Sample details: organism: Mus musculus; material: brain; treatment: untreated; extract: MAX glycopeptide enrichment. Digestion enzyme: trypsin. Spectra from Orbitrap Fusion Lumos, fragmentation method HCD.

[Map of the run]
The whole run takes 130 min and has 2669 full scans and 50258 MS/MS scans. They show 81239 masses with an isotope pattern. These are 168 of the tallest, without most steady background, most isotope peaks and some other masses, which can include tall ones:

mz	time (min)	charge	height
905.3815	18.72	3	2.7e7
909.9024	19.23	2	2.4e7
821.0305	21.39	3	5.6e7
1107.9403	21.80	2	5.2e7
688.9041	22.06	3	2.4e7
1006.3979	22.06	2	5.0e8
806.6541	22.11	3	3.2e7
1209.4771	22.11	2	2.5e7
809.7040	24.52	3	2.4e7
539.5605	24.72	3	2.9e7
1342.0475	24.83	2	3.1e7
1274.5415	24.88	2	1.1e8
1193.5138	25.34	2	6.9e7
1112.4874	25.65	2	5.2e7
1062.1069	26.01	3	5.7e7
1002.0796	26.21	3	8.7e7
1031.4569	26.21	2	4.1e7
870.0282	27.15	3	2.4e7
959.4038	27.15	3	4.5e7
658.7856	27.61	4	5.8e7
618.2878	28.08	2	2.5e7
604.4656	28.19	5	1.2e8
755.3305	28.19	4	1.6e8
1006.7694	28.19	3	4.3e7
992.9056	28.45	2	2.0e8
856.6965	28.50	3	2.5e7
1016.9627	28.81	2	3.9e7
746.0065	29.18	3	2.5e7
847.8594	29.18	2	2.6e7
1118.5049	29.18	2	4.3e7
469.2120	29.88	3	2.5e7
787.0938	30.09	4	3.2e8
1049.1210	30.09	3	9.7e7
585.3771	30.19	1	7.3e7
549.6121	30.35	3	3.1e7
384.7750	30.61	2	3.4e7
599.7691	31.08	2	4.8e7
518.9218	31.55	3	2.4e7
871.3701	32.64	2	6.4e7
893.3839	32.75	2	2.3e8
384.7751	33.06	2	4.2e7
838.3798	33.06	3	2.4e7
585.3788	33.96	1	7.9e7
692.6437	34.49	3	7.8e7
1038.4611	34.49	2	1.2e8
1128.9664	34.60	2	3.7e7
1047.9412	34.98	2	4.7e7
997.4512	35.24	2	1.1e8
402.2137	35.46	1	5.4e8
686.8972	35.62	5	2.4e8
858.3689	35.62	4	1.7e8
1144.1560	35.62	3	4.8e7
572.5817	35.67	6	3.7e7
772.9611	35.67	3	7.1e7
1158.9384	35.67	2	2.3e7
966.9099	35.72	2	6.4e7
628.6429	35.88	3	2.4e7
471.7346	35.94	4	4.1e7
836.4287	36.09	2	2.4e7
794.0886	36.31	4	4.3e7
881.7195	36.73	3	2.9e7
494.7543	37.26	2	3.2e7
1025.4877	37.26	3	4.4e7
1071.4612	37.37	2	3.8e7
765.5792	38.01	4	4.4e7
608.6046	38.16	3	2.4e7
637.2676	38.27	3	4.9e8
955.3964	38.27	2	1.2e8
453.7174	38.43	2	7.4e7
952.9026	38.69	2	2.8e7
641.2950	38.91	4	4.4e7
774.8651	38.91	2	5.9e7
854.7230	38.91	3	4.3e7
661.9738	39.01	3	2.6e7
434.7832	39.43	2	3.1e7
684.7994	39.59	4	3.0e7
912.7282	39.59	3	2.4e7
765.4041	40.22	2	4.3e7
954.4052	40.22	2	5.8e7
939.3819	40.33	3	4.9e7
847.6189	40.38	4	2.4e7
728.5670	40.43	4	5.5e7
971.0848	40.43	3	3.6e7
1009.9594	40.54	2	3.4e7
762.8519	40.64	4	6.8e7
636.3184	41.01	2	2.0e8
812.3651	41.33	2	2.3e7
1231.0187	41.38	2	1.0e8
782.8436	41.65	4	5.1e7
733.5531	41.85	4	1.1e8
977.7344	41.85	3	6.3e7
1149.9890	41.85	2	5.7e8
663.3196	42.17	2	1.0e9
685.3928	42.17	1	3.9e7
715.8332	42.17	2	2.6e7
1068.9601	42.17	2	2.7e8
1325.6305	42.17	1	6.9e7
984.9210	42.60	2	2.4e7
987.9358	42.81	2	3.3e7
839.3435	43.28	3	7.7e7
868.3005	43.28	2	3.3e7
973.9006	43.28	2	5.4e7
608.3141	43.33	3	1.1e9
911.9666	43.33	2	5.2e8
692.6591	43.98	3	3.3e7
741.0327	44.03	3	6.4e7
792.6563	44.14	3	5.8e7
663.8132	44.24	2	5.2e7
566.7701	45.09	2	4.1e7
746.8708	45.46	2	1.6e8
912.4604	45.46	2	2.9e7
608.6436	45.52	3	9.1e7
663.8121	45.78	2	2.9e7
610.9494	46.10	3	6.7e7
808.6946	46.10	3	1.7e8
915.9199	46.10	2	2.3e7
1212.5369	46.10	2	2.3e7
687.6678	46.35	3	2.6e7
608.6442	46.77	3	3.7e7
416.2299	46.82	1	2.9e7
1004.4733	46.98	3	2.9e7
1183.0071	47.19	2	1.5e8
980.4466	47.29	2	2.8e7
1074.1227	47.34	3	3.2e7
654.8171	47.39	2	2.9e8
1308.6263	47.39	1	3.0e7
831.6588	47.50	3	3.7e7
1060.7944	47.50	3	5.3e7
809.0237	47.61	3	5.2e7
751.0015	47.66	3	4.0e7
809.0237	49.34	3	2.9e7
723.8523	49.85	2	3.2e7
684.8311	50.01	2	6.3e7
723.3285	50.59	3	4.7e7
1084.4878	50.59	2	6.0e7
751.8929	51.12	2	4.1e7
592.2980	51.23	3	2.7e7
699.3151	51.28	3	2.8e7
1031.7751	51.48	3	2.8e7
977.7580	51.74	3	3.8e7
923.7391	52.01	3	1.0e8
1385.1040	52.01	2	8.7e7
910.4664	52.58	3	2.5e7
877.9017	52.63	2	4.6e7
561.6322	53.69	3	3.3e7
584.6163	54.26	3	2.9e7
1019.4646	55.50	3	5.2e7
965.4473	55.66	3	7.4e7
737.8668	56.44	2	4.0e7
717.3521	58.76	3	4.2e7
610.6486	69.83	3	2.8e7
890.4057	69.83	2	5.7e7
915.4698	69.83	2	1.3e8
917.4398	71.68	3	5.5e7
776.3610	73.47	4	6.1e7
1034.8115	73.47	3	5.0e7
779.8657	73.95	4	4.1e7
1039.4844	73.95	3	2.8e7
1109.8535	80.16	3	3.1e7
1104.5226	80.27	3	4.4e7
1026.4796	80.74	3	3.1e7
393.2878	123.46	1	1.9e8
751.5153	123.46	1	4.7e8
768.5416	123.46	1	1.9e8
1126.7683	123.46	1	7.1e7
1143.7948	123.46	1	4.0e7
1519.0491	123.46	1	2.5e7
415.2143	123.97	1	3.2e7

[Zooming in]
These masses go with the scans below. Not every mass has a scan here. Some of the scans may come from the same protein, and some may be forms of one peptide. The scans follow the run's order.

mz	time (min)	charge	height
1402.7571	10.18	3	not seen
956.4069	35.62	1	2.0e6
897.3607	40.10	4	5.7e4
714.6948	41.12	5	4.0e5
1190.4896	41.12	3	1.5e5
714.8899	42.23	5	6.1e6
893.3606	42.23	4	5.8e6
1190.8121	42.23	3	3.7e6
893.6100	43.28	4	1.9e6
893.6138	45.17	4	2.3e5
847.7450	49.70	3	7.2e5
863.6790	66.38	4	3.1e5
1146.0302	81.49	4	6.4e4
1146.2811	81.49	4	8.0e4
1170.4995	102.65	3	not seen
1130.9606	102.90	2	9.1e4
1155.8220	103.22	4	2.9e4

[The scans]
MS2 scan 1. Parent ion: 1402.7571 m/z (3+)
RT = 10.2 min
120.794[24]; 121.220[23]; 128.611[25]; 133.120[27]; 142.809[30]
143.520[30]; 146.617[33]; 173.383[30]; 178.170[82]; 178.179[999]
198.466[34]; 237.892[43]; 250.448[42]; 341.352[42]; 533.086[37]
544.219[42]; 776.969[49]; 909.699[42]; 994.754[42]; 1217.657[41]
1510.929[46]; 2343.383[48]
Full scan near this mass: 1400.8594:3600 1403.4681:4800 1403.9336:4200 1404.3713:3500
Marked peaks: no assignments
Best hit: unknown

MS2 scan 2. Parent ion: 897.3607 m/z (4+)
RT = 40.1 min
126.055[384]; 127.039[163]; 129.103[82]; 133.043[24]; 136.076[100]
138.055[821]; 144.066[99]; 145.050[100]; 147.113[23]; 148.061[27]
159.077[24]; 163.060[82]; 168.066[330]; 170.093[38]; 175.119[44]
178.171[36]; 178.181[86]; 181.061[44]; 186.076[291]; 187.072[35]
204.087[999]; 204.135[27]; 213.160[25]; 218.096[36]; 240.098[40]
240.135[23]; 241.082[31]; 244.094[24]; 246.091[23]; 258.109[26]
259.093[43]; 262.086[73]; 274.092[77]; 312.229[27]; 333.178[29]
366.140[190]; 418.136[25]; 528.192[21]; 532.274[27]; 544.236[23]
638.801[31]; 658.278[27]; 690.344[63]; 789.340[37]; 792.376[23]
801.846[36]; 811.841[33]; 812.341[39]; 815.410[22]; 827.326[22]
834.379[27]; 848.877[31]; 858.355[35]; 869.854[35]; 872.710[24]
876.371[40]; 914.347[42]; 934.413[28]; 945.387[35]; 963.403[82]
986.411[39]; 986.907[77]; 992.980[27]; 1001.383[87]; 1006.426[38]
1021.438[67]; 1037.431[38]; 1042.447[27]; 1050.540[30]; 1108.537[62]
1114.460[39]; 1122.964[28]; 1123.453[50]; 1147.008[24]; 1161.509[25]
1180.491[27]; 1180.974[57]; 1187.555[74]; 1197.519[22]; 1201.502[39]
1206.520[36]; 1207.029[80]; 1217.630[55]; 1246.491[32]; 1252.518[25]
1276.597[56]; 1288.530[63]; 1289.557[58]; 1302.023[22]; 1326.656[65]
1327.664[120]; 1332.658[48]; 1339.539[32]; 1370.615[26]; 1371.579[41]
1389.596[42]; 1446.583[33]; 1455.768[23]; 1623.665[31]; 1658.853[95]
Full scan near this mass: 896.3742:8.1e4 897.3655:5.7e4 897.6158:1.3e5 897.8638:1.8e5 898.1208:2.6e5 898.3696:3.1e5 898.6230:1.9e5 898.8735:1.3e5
Marked peaks:
- y1, 175.119
- y10, 1201.502
- y12^2+, 658.278
- y16, 1623.665
- y16^2+, 812.341
- y17^2+, 869.854
- y19^2+, 986.907
- y20^2+, 1037.431
- y22^2+, 1123.453
- y23^2+, 1180.491
- b2, 262.086
- y22-H2O^2+, 1114.460
- C(cam) immonium, 133.043
- Y immonium, 136.076
Best hit: NM(+15.99)YSGGENVQMNGDTPHDGGHGGGGHGDC(+57.02)EELQ(+0.98)R 0.35
Protein: Electrogenic sodium bicarbonate cotransporter 1 (Slc4a4, O88343), if the peptide is right

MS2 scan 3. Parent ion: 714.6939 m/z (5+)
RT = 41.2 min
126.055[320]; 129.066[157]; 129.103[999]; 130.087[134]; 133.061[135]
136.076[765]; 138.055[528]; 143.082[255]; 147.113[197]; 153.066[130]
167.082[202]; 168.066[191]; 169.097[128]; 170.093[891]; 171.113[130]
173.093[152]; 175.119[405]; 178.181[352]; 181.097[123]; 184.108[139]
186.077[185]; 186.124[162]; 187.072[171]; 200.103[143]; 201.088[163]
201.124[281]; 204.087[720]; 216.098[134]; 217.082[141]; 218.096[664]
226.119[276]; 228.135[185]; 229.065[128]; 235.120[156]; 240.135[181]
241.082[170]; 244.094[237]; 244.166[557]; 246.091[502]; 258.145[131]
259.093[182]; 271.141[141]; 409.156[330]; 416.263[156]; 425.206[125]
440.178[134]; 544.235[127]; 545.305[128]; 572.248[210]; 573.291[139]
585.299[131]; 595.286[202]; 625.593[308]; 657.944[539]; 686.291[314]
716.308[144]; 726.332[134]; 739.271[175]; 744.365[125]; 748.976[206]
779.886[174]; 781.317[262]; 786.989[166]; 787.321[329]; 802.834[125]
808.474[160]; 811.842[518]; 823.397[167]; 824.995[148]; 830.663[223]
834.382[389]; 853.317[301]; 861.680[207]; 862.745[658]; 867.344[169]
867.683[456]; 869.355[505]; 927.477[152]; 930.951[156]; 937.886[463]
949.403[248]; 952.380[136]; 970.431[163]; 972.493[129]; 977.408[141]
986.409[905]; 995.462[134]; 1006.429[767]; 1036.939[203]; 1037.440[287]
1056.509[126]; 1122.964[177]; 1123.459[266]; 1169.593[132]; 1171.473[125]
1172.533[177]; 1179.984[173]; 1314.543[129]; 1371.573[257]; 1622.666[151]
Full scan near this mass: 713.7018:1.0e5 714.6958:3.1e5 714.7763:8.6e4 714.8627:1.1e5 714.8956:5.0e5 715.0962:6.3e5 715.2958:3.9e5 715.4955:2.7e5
Marked peaks:
- y1, 175.119
- y3, 416.263
- y4, 545.305
- y6, 834.382
- y7, 949.403
- y8, 1006.429
- y9^2+, 572.248
- y12, 1314.543
- y13, 1371.573
- y13^2+, 686.291
- y16, 1622.666
- y16^2+, 811.842
- y17^2+, 869.355
- y18^2+, 937.886
- y18^3+, 625.593
- y19^2+, 986.409
- y19^3+, 657.944
- y20^2+, 1036.939
- y22^2+, 1122.964
- y22^3+, 748.976
- y23^2+, 1179.984
- y23^3+, 786.989
- y24^3+, 830.663
- b2, 246.091
- b3, 409.156
- b7, 739.271
- b8, 853.317
- b9, 952.380
- y16-H2O^2+, 802.834
- y19-H2O^2+, 977.408
- y23-NH3^2+, 1171.473
- b2-NH3, 229.065
- a2, 218.096
- GE internal, 187.072
- EN-CO internal, 216.098
- DT internal, 217.082
- VQ internal, 228.135
- PH internal, 235.120
- EE-H2O internal, 241.082
- EN internal, 244.094
- EE internal, 259.093
- Y immonium, 136.076
- y23^3+ 13C, 787.321
- y20^2+ 13C, 1037.440
- y22^2+ 13C, 1123.459
Best hit: NMYSGGENVQMNGDTPHDGGHGGGGHGDC(+57.02)EELQR 0.99
Protein: Electrogenic sodium bicarbonate cotransporter 1 (Slc4a4, O88343)

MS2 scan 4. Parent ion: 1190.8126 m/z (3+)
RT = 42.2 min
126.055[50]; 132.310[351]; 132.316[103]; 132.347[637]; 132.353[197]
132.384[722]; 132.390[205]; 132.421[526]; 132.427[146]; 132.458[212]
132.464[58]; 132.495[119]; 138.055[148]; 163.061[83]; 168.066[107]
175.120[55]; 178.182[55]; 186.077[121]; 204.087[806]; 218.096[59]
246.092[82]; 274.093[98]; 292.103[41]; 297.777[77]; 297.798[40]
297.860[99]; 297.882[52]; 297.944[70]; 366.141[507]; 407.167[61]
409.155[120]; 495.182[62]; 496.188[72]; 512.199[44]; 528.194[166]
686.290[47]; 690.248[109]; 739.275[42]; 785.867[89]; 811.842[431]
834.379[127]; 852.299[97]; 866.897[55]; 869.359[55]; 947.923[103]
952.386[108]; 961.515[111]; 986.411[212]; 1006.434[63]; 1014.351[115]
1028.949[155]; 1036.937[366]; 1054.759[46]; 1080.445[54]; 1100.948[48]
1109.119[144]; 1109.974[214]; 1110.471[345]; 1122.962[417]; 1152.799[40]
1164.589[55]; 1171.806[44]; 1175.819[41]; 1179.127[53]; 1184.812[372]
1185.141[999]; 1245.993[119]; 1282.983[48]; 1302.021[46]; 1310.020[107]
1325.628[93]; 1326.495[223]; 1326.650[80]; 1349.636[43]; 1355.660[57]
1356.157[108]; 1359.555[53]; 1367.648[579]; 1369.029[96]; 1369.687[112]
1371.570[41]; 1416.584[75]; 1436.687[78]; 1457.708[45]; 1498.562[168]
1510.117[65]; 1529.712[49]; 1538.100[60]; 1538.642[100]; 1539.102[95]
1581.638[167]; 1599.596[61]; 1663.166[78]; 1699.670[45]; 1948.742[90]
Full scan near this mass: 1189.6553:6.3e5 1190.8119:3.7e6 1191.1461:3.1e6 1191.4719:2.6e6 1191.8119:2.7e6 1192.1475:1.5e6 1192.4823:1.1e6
Against scan 3, this peptide measures about 0.98 Da heavier. Recurring here: scan 3's y8, y13, y13^2+, y16^2+, y17^2+, y19^2+, y20^2+ and y22^2+.
Marked peaks:
- y1, 175.120
- y6, 834.379
- y8, 1006.434
- y13, 1371.570
- y13^2+, 686.290
- y16^2+, 811.842
- y17^2+, 869.359
- y19^2+, 986.411
- y20^2+, 1036.937
- y22^2+, 1122.962
- y24^2+, 1245.993
- y25^2+, 1310.020
- y26^2+, 1359.555
- y27^2+, 1416.584
- y31^2+, 1581.638
- y31^3+, 1054.759
- y32^2+, 1663.166
- y32^3+, 1109.119
- y33^3+, 1152.799
- b2, 246.092
- b3, 409.155
- b4, 496.188
- b7, 739.275
- b9, 952.386
- b10, 1080.445
- b14, 1498.562
- b15, 1599.596
- b18, 1948.742
- b28^2+, 1369.029
- a2, 218.096
- p-H2O^3+, 1184.812
- p-NH3^3+, 1185.141
- PHDG internal, 407.167
Best hit: NMYSGGENVQMN(+0.98)GDTPHDGGHGGGGHGDC(+57.02)EELQR 0.90
Protein: Electrogenic sodium bicarbonate cotransporter 1 (Slc4a4, O88343)

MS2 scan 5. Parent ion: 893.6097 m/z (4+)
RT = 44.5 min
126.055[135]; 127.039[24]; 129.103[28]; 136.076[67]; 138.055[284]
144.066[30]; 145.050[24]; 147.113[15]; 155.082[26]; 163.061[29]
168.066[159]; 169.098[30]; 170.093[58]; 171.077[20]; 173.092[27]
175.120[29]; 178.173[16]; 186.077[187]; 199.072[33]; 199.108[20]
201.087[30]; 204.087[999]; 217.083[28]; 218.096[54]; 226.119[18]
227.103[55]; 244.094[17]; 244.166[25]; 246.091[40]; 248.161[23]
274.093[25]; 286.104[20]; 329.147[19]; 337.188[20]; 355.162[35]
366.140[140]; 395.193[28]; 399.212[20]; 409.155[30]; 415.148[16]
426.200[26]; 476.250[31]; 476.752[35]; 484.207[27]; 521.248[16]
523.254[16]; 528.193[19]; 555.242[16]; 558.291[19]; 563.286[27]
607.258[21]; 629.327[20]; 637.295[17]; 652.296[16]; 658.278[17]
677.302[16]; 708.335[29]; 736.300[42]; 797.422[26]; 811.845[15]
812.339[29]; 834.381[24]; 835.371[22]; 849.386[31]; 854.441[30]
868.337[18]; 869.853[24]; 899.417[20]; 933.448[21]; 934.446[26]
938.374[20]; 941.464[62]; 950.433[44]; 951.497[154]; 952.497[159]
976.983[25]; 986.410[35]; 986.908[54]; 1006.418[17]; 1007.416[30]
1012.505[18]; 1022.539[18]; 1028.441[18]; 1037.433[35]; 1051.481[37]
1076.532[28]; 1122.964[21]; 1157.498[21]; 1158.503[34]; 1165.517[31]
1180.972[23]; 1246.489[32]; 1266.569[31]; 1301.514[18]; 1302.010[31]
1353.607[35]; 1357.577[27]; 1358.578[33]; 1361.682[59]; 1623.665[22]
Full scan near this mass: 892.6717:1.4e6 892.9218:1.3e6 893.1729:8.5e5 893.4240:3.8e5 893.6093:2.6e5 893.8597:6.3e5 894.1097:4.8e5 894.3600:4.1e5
Compared with scan 4, this peptide measures about 0.99 Da heavier. Shared peaks include scan 4's b2, b3 and y1. Shifted by that mass, divided by the ion's charge: that scan's y6 to 835.371, y8 to 1007.416, y16^2+ to 812.339, y17^2+ to 869.853, y19^2+ to 986.908.
Marked peaks:
- y1, 175.120
- y6, 835.371
- y8, 1007.416
- y12^2+, 658.278
- y16, 1623.665
- y16^2+, 812.339
- y17^2+, 869.853
- y18^2+, 938.374
- y19^2+, 986.908
- y20^2+, 1037.433
- y23^2+, 1180.972
- y24^2+, 1246.489
- b2, 246.091
- b3, 409.155
- y25-H2O^2+, 1301.514
- y25-NH3^2+, 1302.010
- a2, 218.096
- Y immonium, 136.076
Best hit: NMYSGGENVQMN(+0.98)GDTPHDGGHGGGGHGDC(+57.02)EELQ(+0.98)R 0.85
Protein: Electrogenic sodium bicarbonate cotransporter 1 (Slc4a4, O88343)

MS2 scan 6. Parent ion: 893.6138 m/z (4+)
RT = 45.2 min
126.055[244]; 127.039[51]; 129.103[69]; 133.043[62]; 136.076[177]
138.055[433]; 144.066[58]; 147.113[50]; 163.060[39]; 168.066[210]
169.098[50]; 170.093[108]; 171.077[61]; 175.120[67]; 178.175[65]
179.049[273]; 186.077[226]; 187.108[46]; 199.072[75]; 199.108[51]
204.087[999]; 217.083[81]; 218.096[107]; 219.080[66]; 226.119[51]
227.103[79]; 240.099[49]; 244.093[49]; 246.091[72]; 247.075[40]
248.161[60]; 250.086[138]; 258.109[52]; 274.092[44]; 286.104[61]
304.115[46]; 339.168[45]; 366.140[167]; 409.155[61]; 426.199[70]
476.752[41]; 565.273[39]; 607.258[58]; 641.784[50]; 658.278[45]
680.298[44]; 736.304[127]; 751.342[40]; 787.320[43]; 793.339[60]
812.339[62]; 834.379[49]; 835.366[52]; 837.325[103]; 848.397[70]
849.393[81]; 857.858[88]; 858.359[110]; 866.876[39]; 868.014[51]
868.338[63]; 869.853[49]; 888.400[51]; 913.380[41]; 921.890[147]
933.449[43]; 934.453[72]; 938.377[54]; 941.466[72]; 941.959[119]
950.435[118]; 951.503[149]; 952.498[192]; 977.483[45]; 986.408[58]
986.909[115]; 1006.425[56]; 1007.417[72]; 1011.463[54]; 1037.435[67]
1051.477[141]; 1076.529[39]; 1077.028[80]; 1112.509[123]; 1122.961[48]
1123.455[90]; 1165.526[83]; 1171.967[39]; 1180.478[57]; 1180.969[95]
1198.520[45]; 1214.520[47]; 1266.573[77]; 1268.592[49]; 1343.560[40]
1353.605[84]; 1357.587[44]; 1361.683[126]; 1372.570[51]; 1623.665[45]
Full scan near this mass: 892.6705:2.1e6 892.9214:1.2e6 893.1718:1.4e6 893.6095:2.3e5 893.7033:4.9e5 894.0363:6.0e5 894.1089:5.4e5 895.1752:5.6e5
Marked peaks:
- y1, 175.120
- y6, 835.366
- y8, 1007.417
- y12^2+, 658.278
- y13, 1372.570
- y16, 1623.665
- y16^2+, 812.339
- y17^2+, 869.853
- y18^2+, 938.377
- y19^2+, 986.909
- y20^2+, 1037.435
- y22^2+, 1123.455
- y23^2+, 1180.478
- y23^3+, 787.320
- b2, 246.091
- b3, 409.155
- y23-NH3^2+, 1171.967
- a2, 218.096
- C(cam) immonium, 133.043
- Y immonium, 136.076
Best hit: NMYSGGENVQMNGDTPHDGGHGGGGHGDC(+57.02)EELQ(+0.98)R picked at isotope +1 0.70; alternatively NMYSGGENVQMN(+0.98)GDTPHDGGHGGGGHGDC(+57.02)EELQ(+0.98)R 0.10
Protein: Electrogenic sodium bicarbonate cotransporter 1 (Slc4a4, O88343)

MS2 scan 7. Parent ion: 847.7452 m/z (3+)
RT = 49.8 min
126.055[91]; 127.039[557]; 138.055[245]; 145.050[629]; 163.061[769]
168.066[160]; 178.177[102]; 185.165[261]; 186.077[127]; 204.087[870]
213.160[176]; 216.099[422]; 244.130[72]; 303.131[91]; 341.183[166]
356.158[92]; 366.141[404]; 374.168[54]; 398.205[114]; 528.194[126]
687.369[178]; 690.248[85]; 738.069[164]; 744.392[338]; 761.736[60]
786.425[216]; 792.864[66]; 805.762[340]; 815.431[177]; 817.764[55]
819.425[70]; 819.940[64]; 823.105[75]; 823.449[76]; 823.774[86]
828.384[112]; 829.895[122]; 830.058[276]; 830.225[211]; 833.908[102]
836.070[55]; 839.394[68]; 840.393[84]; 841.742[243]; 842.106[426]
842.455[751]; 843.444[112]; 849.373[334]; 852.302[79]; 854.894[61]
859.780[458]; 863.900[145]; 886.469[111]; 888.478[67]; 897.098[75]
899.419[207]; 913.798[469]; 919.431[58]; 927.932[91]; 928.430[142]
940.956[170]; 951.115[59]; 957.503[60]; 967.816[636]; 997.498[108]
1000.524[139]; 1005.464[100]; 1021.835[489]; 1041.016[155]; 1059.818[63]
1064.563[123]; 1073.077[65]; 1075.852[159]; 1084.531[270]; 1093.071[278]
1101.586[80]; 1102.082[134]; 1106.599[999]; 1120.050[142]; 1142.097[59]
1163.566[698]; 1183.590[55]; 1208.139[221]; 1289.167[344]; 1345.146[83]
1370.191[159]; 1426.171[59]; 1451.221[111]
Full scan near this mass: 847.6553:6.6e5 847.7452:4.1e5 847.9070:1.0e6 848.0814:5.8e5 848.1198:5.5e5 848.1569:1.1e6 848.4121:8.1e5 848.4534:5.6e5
Marked peaks:
- y7, 687.369
- y8, 744.392
- y9, 815.431
- y10, 886.469
- y11, 957.503
- y18^2+, 833.908
- y20^2+, 940.956
- y21^2+, 997.498
- y22^2+, 1041.016
- y23^2+, 1084.531
- y24^2+, 1120.050
- y25^2+, 1163.566
- b2, 216.099
- b3, 303.131
- b4, 374.168
- b16^2+, 792.864
- b17^2+, 828.384
- b18^2+, 863.900
- b19^2+, 899.419
- b20^2+, 927.932
- b4-H2O, 356.158
- b18-H2O^2+, 854.894
- p-H2O^3+, 841.742
- b20^2+ 13C, 928.430
Best hit: SQSASSIDVSTHAPSEAAAGPGSELGK 0.90
Protein: Phosphatidylinositide phosphatase SAC2 (Inpp5f, Q8CDA1)

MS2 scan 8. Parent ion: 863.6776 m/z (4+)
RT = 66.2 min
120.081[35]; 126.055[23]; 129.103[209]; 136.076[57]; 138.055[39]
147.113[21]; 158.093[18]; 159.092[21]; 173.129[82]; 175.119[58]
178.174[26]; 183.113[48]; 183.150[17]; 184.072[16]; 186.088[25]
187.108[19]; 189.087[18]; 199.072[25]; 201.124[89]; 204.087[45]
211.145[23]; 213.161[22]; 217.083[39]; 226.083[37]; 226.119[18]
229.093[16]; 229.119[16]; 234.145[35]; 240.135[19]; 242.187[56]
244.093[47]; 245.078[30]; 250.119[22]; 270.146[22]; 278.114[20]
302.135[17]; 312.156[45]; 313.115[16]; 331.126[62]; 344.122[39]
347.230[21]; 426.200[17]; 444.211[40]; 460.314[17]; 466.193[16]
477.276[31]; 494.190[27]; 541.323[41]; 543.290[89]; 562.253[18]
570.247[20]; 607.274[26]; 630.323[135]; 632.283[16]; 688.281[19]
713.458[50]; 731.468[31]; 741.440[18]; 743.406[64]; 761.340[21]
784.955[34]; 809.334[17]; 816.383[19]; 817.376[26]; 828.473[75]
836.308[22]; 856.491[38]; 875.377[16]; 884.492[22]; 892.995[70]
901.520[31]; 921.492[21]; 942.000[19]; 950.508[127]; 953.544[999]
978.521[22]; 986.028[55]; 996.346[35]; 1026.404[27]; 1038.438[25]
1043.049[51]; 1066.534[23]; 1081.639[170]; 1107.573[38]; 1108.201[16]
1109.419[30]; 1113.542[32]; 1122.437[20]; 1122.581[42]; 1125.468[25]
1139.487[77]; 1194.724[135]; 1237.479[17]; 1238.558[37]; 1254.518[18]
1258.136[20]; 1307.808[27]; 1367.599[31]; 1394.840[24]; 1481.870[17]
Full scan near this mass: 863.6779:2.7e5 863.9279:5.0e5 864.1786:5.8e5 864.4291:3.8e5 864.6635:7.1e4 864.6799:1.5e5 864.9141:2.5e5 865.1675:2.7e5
Marked peaks:
- y1, 175.119
- y5, 543.290
- y6, 630.323
- y7, 743.406
- y8, 856.491
- y9, 953.544
- y9^2+, 477.276
- y10, 1081.639
- y10^2+, 541.323
- y11, 1194.724
- y12, 1307.808
- y13, 1394.840
- y14, 1481.870
- y14^2+, 741.440
- y15^2+, 784.955
- y16^2+, 828.473
- y17^2+, 892.995
- y18^2+, 950.508
- y19^2+, 986.028
- y20^2+, 1043.049
- y21^2+, 1107.573
- y24^2+, 1258.136
- y31^3+, 1113.542
- b2, 201.124
- b4, 444.211
- b5, 607.274
- b7, 809.334
- b10, 1139.487
- b10^2+, 570.247
- b11, 1238.558
- b12, 1367.599
- y1-NH3, 158.093
- y18-NH3^2+, 942.000
- b2-H2O, 183.113
- b3-H2O, 312.156
- b4-H2O, 426.200
- a2, 173.129
- PL-CO internal, 183.150
- NA internal, 186.088
- SE-CO internal, 189.087
- SE-H2O internal, 199.072
- PL internal, 211.145
- SE internal, 217.083
- EN-H2O internal, 226.083
- VE internal, 229.119
- PAA internal, 240.135
- LK internal, 242.187
- EN internal, 244.093
- DE internal, 245.078
- NY-CO internal, 250.119
- NY internal, 278.114
- SDV internal, 302.135
- SEN-H2O internal, 313.115
- SEN internal, 331.126
- SENY internal, 494.190
- Y immonium, 136.076
Best hit: ISENYSDKSDVENADESSSSILKPLISPAAER 0.99
Protein: Electrogenic sodium bicarbonate cotransporter 1 (Slc4a4, O88343)

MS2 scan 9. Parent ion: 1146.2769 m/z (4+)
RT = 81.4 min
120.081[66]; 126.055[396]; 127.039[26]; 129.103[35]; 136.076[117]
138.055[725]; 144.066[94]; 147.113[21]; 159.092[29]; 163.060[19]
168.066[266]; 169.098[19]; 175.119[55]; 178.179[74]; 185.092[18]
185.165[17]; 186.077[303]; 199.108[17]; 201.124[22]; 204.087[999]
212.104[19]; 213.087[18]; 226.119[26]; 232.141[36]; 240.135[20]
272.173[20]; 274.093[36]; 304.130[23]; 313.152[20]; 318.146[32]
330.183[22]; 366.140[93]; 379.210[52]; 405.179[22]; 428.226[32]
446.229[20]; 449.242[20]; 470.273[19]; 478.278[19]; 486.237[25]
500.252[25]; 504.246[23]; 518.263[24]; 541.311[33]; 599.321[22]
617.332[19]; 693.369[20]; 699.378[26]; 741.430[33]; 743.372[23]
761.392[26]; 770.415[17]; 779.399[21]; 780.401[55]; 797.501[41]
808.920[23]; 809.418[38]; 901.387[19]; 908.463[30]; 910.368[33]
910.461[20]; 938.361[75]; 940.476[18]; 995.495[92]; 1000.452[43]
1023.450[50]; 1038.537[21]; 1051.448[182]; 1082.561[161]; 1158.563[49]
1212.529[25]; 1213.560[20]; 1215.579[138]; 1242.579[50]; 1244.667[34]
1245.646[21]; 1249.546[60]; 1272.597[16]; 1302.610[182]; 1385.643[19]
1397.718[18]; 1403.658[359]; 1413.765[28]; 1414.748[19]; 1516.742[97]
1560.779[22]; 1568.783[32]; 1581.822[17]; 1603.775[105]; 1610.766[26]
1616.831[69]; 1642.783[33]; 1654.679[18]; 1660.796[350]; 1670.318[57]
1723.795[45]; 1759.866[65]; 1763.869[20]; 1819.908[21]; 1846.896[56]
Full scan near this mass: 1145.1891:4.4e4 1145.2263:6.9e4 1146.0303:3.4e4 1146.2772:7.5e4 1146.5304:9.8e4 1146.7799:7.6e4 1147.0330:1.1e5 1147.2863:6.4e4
Marked peaks:
- y1, 147.113
- y4, 428.226
- y5, 541.311
- y7, 741.430
- y13, 1413.765
- b7, 938.361
- b8, 1051.448
- b10, 1249.546
- b14, 1723.795
- y1-H2O, 129.103
- a7, 910.368
- a8, 1023.450
- HexNAc fragment oxonium, 138.055
- HexNAc fragment oxonium, 144.066
- HexNAc-2H2O oxonium, 168.066
- HexNAc-H2O oxonium, 186.077
- HexNAc oxonium, 204.087
- HexHexNAc oxonium, 366.140
- Y0^2+, 1568.783
- Y1^2+, 1670.318
- PT internal, 199.108
- VT internal, 201.124
- PN internal, 212.104
- PNT internal, 313.152
- F immonium, 120.081
- Y immonium, 136.076
- W immonium, 159.092
Best hit: GFYC(+57.02)SWHLPTPTYIPNTFNVTVLHGSK with an N-glycan of about 1445 Da, composition not settled, taking the precursor as the M+1 isotope peak 0.90
Protein: Ciliary neurotrophic factor receptor subunit alpha (Cntfr, O88507)

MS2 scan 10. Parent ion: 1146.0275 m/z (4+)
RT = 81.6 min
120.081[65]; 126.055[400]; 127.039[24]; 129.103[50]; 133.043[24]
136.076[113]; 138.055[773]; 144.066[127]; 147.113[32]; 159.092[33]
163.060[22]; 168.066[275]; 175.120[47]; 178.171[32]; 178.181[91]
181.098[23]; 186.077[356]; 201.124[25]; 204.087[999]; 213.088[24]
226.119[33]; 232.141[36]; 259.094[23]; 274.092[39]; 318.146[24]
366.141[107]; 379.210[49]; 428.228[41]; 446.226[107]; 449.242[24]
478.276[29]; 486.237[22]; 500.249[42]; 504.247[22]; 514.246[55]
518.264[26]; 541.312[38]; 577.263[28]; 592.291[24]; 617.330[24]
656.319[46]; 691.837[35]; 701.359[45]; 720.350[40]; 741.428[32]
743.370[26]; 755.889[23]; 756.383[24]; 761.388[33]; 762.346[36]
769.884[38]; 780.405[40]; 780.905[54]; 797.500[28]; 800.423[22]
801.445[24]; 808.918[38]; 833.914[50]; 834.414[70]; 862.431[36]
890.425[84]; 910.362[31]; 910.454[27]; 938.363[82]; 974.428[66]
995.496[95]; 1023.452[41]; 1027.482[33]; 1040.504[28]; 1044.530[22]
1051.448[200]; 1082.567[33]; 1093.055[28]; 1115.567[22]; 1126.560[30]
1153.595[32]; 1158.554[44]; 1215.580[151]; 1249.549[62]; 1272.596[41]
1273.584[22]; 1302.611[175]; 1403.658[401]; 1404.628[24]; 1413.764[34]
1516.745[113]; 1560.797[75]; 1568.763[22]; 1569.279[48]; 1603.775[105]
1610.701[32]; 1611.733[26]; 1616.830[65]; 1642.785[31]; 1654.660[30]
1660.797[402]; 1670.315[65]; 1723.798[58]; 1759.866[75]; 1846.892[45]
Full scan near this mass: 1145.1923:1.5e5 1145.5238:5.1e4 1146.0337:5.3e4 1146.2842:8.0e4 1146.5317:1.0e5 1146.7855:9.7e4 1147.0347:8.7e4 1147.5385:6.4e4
Marked peaks:
- y1, 147.113
- y4, 428.228
- y5, 541.312
- y7, 741.428
- y13, 1413.764
- b7, 938.363
- b8, 1051.448
- b10, 1249.549
- b13, 1610.701
- b14, 1723.798
- y1-H2O, 129.103
- a8, 1023.452
- HexNAc fragment oxonium, 138.055
- HexNAc fragment oxonium, 144.066
- HexNAc-2H2O oxonium, 168.066
- HexNAc-H2O oxonium, 186.077
- HexNAc oxonium, 204.087
- HexHexNAc oxonium, 366.141
- Y0^2+, 1568.763
- Y1^2+, 1670.315
- VT internal, 201.124
- F immonium, 120.081
- C(cam) immonium, 133.043
- Y immonium, 136.076
- W immonium, 159.092
Best hit: GFYC(+57.02)SWHLPTPTYIPNTFNVTVLHGSK, glycosylated (about 1445 Da of glycan, composition uncertain) 0.90
Protein: Ciliary neurotrophic factor receptor subunit alpha (Cntfr, O88507)

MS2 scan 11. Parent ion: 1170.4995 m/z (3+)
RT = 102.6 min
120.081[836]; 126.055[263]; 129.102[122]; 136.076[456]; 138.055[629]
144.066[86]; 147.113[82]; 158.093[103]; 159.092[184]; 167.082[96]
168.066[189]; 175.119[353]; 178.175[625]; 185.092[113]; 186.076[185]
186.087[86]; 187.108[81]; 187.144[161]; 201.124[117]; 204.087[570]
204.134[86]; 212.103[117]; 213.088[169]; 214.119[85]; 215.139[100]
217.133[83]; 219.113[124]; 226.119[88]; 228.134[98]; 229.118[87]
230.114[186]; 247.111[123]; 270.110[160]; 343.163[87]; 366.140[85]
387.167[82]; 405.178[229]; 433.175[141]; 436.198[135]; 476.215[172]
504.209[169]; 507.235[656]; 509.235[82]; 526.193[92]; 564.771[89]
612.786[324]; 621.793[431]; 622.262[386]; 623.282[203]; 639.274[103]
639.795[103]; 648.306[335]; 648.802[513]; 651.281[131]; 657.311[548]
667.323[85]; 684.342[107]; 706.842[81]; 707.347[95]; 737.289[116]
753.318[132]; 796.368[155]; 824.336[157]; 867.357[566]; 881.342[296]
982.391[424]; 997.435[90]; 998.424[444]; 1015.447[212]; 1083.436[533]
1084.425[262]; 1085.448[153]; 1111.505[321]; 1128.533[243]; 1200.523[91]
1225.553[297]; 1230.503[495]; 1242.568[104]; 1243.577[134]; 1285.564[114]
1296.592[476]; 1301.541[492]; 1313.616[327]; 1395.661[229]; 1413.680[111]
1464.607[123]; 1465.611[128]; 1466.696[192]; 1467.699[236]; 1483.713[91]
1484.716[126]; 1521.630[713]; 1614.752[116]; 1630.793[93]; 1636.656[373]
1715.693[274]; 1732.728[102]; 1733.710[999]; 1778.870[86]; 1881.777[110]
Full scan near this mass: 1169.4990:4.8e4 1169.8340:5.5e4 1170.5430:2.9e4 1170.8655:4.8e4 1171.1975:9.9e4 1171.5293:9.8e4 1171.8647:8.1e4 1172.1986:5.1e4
Marked peaks:
- y1, 175.119
- y21^2+, 998.424
- y23^2+, 1084.425
- b13^2+, 504.209
- b21, 1733.710
- b21^2+, 867.357
- b26^2+, 1083.436
- y1-NH3, 158.093
- y6-H2O, 648.306
- y32-H2O^2+, 1464.607
- y34-H2O^2+, 1521.630
- b21-H2O, 1715.693
- GGP internal, 212.103
- PGYS internal, 405.178
- F immonium, 120.081
- Y immonium, 136.076
Best hit: GGYGGGGGGSRGSYGGGDGGYNGFGGDGGNYGGGPGYSSR picked at isotope +1 0.30; alternatively GGYGGGGGGSRGSYGGGDGGYN(+0.98)GFGGDGGNYGGGPGYSSR 0.05
Protein: Heterogeneous nuclear ribonucleoprotein A3 (Hnrnpa3, Q8BG05), if the peptide is right

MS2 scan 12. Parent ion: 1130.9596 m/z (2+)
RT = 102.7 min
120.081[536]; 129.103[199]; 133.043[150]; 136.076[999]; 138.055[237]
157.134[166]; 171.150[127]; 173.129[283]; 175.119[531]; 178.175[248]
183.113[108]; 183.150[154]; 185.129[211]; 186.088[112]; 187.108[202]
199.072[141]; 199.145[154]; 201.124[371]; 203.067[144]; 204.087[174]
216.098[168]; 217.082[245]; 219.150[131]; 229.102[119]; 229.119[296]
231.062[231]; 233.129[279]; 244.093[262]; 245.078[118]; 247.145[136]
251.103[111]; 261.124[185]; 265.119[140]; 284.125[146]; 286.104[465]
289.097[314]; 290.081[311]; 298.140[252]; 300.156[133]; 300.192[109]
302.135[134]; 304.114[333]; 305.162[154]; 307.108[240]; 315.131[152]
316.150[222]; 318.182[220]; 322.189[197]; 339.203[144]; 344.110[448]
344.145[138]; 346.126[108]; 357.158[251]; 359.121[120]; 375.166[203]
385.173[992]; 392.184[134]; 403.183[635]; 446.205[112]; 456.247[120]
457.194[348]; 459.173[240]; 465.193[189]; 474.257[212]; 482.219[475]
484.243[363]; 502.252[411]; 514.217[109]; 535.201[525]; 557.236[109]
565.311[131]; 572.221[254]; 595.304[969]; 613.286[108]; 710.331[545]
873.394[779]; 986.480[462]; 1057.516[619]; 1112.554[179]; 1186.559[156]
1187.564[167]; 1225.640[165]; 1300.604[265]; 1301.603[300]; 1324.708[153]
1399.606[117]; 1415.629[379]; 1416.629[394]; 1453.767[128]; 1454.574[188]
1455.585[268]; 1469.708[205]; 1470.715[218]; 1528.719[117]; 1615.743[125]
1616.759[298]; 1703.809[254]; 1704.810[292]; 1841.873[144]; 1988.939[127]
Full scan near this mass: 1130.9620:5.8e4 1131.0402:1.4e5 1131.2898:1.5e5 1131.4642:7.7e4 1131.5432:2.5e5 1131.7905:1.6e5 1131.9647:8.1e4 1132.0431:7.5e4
Marked peaks:
- y1, 175.119
- y2, 322.189
- y3, 482.219
- y4, 595.304
- y5, 710.331
- y6, 873.394
- y7, 986.480
- y8, 1057.516
- y9, 1186.559
- y10, 1300.604
- y11, 1415.629
- y12, 1528.719
- b2, 245.078
- y2-NH3, 305.162
- y3-NH3, 465.193
- a2, 217.082
- NEA internal, 315.131
- DNE internal, 359.121
- LYD internal, 392.184
- F immonium, 120.081
- C(cam) immonium, 133.043
- Y immonium, 136.076
- y9 13C, 1187.564
- y10 13C, 1301.603
- y11 13C, 1416.629
Best hit: DET(+79.97)FC(+57.02)IDNEALYDIC(+57.02)FR 0.99
Protein: Tubulin beta-6 chain (P09207, Gallus gallus)

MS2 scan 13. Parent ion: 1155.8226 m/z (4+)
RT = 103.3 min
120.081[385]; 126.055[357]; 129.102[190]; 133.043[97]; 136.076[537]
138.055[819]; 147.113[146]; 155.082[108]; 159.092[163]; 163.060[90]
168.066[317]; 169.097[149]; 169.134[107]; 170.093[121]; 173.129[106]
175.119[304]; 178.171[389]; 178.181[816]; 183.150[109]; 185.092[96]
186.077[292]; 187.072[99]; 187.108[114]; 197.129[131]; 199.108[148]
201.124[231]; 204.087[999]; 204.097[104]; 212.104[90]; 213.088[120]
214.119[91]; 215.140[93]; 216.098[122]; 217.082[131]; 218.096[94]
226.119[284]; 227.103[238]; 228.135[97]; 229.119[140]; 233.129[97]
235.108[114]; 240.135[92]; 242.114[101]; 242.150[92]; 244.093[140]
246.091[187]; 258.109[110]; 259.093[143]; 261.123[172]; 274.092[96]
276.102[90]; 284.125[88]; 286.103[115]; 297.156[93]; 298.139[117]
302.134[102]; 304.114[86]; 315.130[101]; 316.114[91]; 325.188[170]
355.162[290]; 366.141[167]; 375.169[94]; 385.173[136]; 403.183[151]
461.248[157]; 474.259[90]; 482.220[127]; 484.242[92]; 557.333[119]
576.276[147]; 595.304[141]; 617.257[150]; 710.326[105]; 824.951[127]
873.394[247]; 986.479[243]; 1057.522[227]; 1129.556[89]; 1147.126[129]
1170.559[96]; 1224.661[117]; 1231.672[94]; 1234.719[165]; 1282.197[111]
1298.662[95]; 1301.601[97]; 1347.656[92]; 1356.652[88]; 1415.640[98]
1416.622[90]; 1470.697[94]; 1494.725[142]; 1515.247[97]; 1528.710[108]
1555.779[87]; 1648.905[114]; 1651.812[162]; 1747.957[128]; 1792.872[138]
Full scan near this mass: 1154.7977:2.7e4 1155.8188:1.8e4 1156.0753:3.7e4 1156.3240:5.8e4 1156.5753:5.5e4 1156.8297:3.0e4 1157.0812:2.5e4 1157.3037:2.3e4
Marked peaks:
- y1, 175.119
- y3, 482.220
- y4, 595.304
- y5, 710.326
- y6, 873.394
- y7, 986.479
- y8, 1057.522
- y11, 1415.640
- y12, 1528.710
- b2, 187.108
- b3, 302.134
- b4, 403.183
- b2-H2O, 169.097
- b3-H2O, 284.125
- b4-H2O, 385.173
- b5-H2O, 484.242
- SDT-H2O internal, 286.103
- SDT internal, 304.114
- NEA internal, 315.130
- PYN internal, 375.169
- F immonium, 120.081
- C(cam) immonium, 133.043
- Y immonium, 136.076
Best hit: VSDTVVEPYNAILSIHQLIENTDETFC(+57.02)IDNEALYDIC(+57.02)FR picked at isotope +3 0.65; alternatively VSDTVVEPYN(+0.98)AILSIHQLIENTDETFC(+57.02)IDNEALYDIC(+57.02)FR picked at isotope +2 0.10; alternatively VSDTVVEPYNAILSIHQLIEN(+0.98)TDETFC(+57.02)IDNEALYDIC(+57.02)FR picked at isotope +2 0.10
Protein: Tubulin beta-6 chain (P09207, Gallus gallus), if the peptide is right

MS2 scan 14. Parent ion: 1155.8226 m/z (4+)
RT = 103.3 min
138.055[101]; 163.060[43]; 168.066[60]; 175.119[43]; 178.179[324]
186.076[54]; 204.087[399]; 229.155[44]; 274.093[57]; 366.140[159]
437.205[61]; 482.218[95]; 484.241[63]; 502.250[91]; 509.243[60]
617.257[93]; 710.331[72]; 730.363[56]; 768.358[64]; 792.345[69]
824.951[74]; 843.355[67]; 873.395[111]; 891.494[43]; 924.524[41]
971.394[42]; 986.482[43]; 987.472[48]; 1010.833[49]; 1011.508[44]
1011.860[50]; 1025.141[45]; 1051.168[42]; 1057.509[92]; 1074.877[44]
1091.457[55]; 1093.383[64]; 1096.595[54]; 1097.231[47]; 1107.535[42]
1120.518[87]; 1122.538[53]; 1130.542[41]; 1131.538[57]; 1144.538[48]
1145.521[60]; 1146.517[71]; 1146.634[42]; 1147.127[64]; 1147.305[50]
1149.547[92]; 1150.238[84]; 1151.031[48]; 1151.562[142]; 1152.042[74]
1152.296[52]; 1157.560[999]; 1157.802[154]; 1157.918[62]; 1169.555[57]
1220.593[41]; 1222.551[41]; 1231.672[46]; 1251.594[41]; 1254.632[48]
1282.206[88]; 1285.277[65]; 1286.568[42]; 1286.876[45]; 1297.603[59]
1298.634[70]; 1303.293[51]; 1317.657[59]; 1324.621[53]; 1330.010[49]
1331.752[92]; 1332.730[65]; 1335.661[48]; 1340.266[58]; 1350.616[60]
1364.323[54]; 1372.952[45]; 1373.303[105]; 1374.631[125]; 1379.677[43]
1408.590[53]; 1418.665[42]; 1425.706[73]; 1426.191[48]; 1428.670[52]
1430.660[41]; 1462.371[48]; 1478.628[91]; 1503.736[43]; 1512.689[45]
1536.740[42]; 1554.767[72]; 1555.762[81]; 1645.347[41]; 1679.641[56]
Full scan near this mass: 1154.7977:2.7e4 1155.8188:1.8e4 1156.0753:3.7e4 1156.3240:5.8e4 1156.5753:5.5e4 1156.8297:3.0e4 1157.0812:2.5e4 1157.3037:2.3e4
Marked peaks:
- y1, 175.119
- y3, 482.218
- y5, 710.331
- y6, 873.395
- y6^2+, 437.205
- y7, 986.482
- y8, 1057.509
- b5, 502.250
- b7, 730.363
- b5-H2O, 484.241
- b11-H2O, 1157.560
- b27-NH3^2+, 1536.740
Best hit: VSDTVVEPYNAILSIHQLIENTDETFC(+57.02)IDNEALYDIC(+57.02)FR picked at isotope +3 0.40; alternatively VSDTVVEPYNAILSIHQLIENTDETFC(+57.02)IDN(+0.98)EALYDIC(+57.02)FR picked at isotope +2 0.10; alternatively VSDTVVEPYN(+0.98)AILSIHQLIENTDETFC(+57.02)IDNEALYDIC(+57.02)FR picked at isotope +2 0.05; alternatively VSDTVVEPYNAILSIHQLIEN(+0.98)TDETFC(+57.02)IDNEALYDIC(+57.02)FR picked at isotope +2 0.05
Protein: Tubulin beta-6 chain (P09207, Gallus gallus), if the peptide is right

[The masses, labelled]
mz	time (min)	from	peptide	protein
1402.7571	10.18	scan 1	no label	-
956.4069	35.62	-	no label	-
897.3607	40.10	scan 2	NM(+15.99)YSGGENVQMNGDTPHDGGHGGGGHGDC(+57.02)EELQ(+0.98)R (only a guess)	Slc4a4, if the peptide is right
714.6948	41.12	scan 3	NMYSGGENVQMNGDTPHDGGHGGGGHGDC(+57.02)EELQR	Slc4a4
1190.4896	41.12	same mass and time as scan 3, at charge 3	NMYSGGENVQMNGDTPHDGGHGGGGHGDC(+57.02)EELQR	Slc4a4
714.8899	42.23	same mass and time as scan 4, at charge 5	NMYSGGENVQMN(+0.98)GDTPHDGGHGGGGHGDC(+57.02)EELQR	Slc4a4
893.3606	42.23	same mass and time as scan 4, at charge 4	NMYSGGENVQMN(+0.98)GDTPHDGGHGGGGHGDC(+57.02)EELQR	Slc4a4
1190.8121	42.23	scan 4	NMYSGGENVQMN(+0.98)GDTPHDGGHGGGGHGDC(+57.02)EELQR	Slc4a4
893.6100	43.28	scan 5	NMYSGGENVQMN(+0.98)GDTPHDGGHGGGGHGDC(+57.02)EELQ(+0.98)R	Slc4a4
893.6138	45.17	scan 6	NMYSGGENVQMNGDTPHDGGHGGGGHGDC(+57.02)EELQ(+0.98)R picked at isotope +1 (modification uncertain)	Slc4a4
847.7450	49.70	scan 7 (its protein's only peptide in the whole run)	SQSASSIDVSTHAPSEAAAGPGSELGK	Inpp5f (rests on one peptide)
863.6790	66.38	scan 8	ISENYSDKSDVENADESSSSILKPLISPAAER	Slc4a4
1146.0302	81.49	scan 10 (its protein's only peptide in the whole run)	GFYC(+57.02)SWHLPTPTYIPNTFNVTVLHGSK carrying about 1445 Da of N-glycan of unsettled composition	Cntfr (rests on one peptide)
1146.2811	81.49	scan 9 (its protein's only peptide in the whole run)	GFYC(+57.02)SWHLPTPTYIPNTFNVTVLHGSK with an N-glycan of about 1445 Da, composition not settled, taking the precursor as the M+1 isotope peak	Cntfr (rests on one peptide)
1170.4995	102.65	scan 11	GGYGGGGGGSRGSYGGGDGGYNGFGGDGGNYGGGPGYSSR picked at isotope +1 (only a guess)	Hnrnpa3, if the peptide is right
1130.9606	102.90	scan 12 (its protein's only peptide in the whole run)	DET(+79.97)FC(+57.02)IDNEALYDIC(+57.02)FR	Tubulin beta-6 chain (P09207) (rests on one peptide)
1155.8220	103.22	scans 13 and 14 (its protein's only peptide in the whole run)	VSDTVVEPYNAILSIHQLIENTDETFC(+57.02)IDNEALYDIC(+57.02)FR picked at isotope +3 (uncertain)	Tubulin beta-6 chain (P09207), if the peptide is right (rests on one peptide)

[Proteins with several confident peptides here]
- Scans 3, 4, 5, 6 and 8: 2 peptides of Electrogenic sodium bicarbonate cotransporter 1 (Slc4a4, O88343). These scans cover residues 60-91 and 405-438 of its 1079 residues. Scan 2 may belong here too.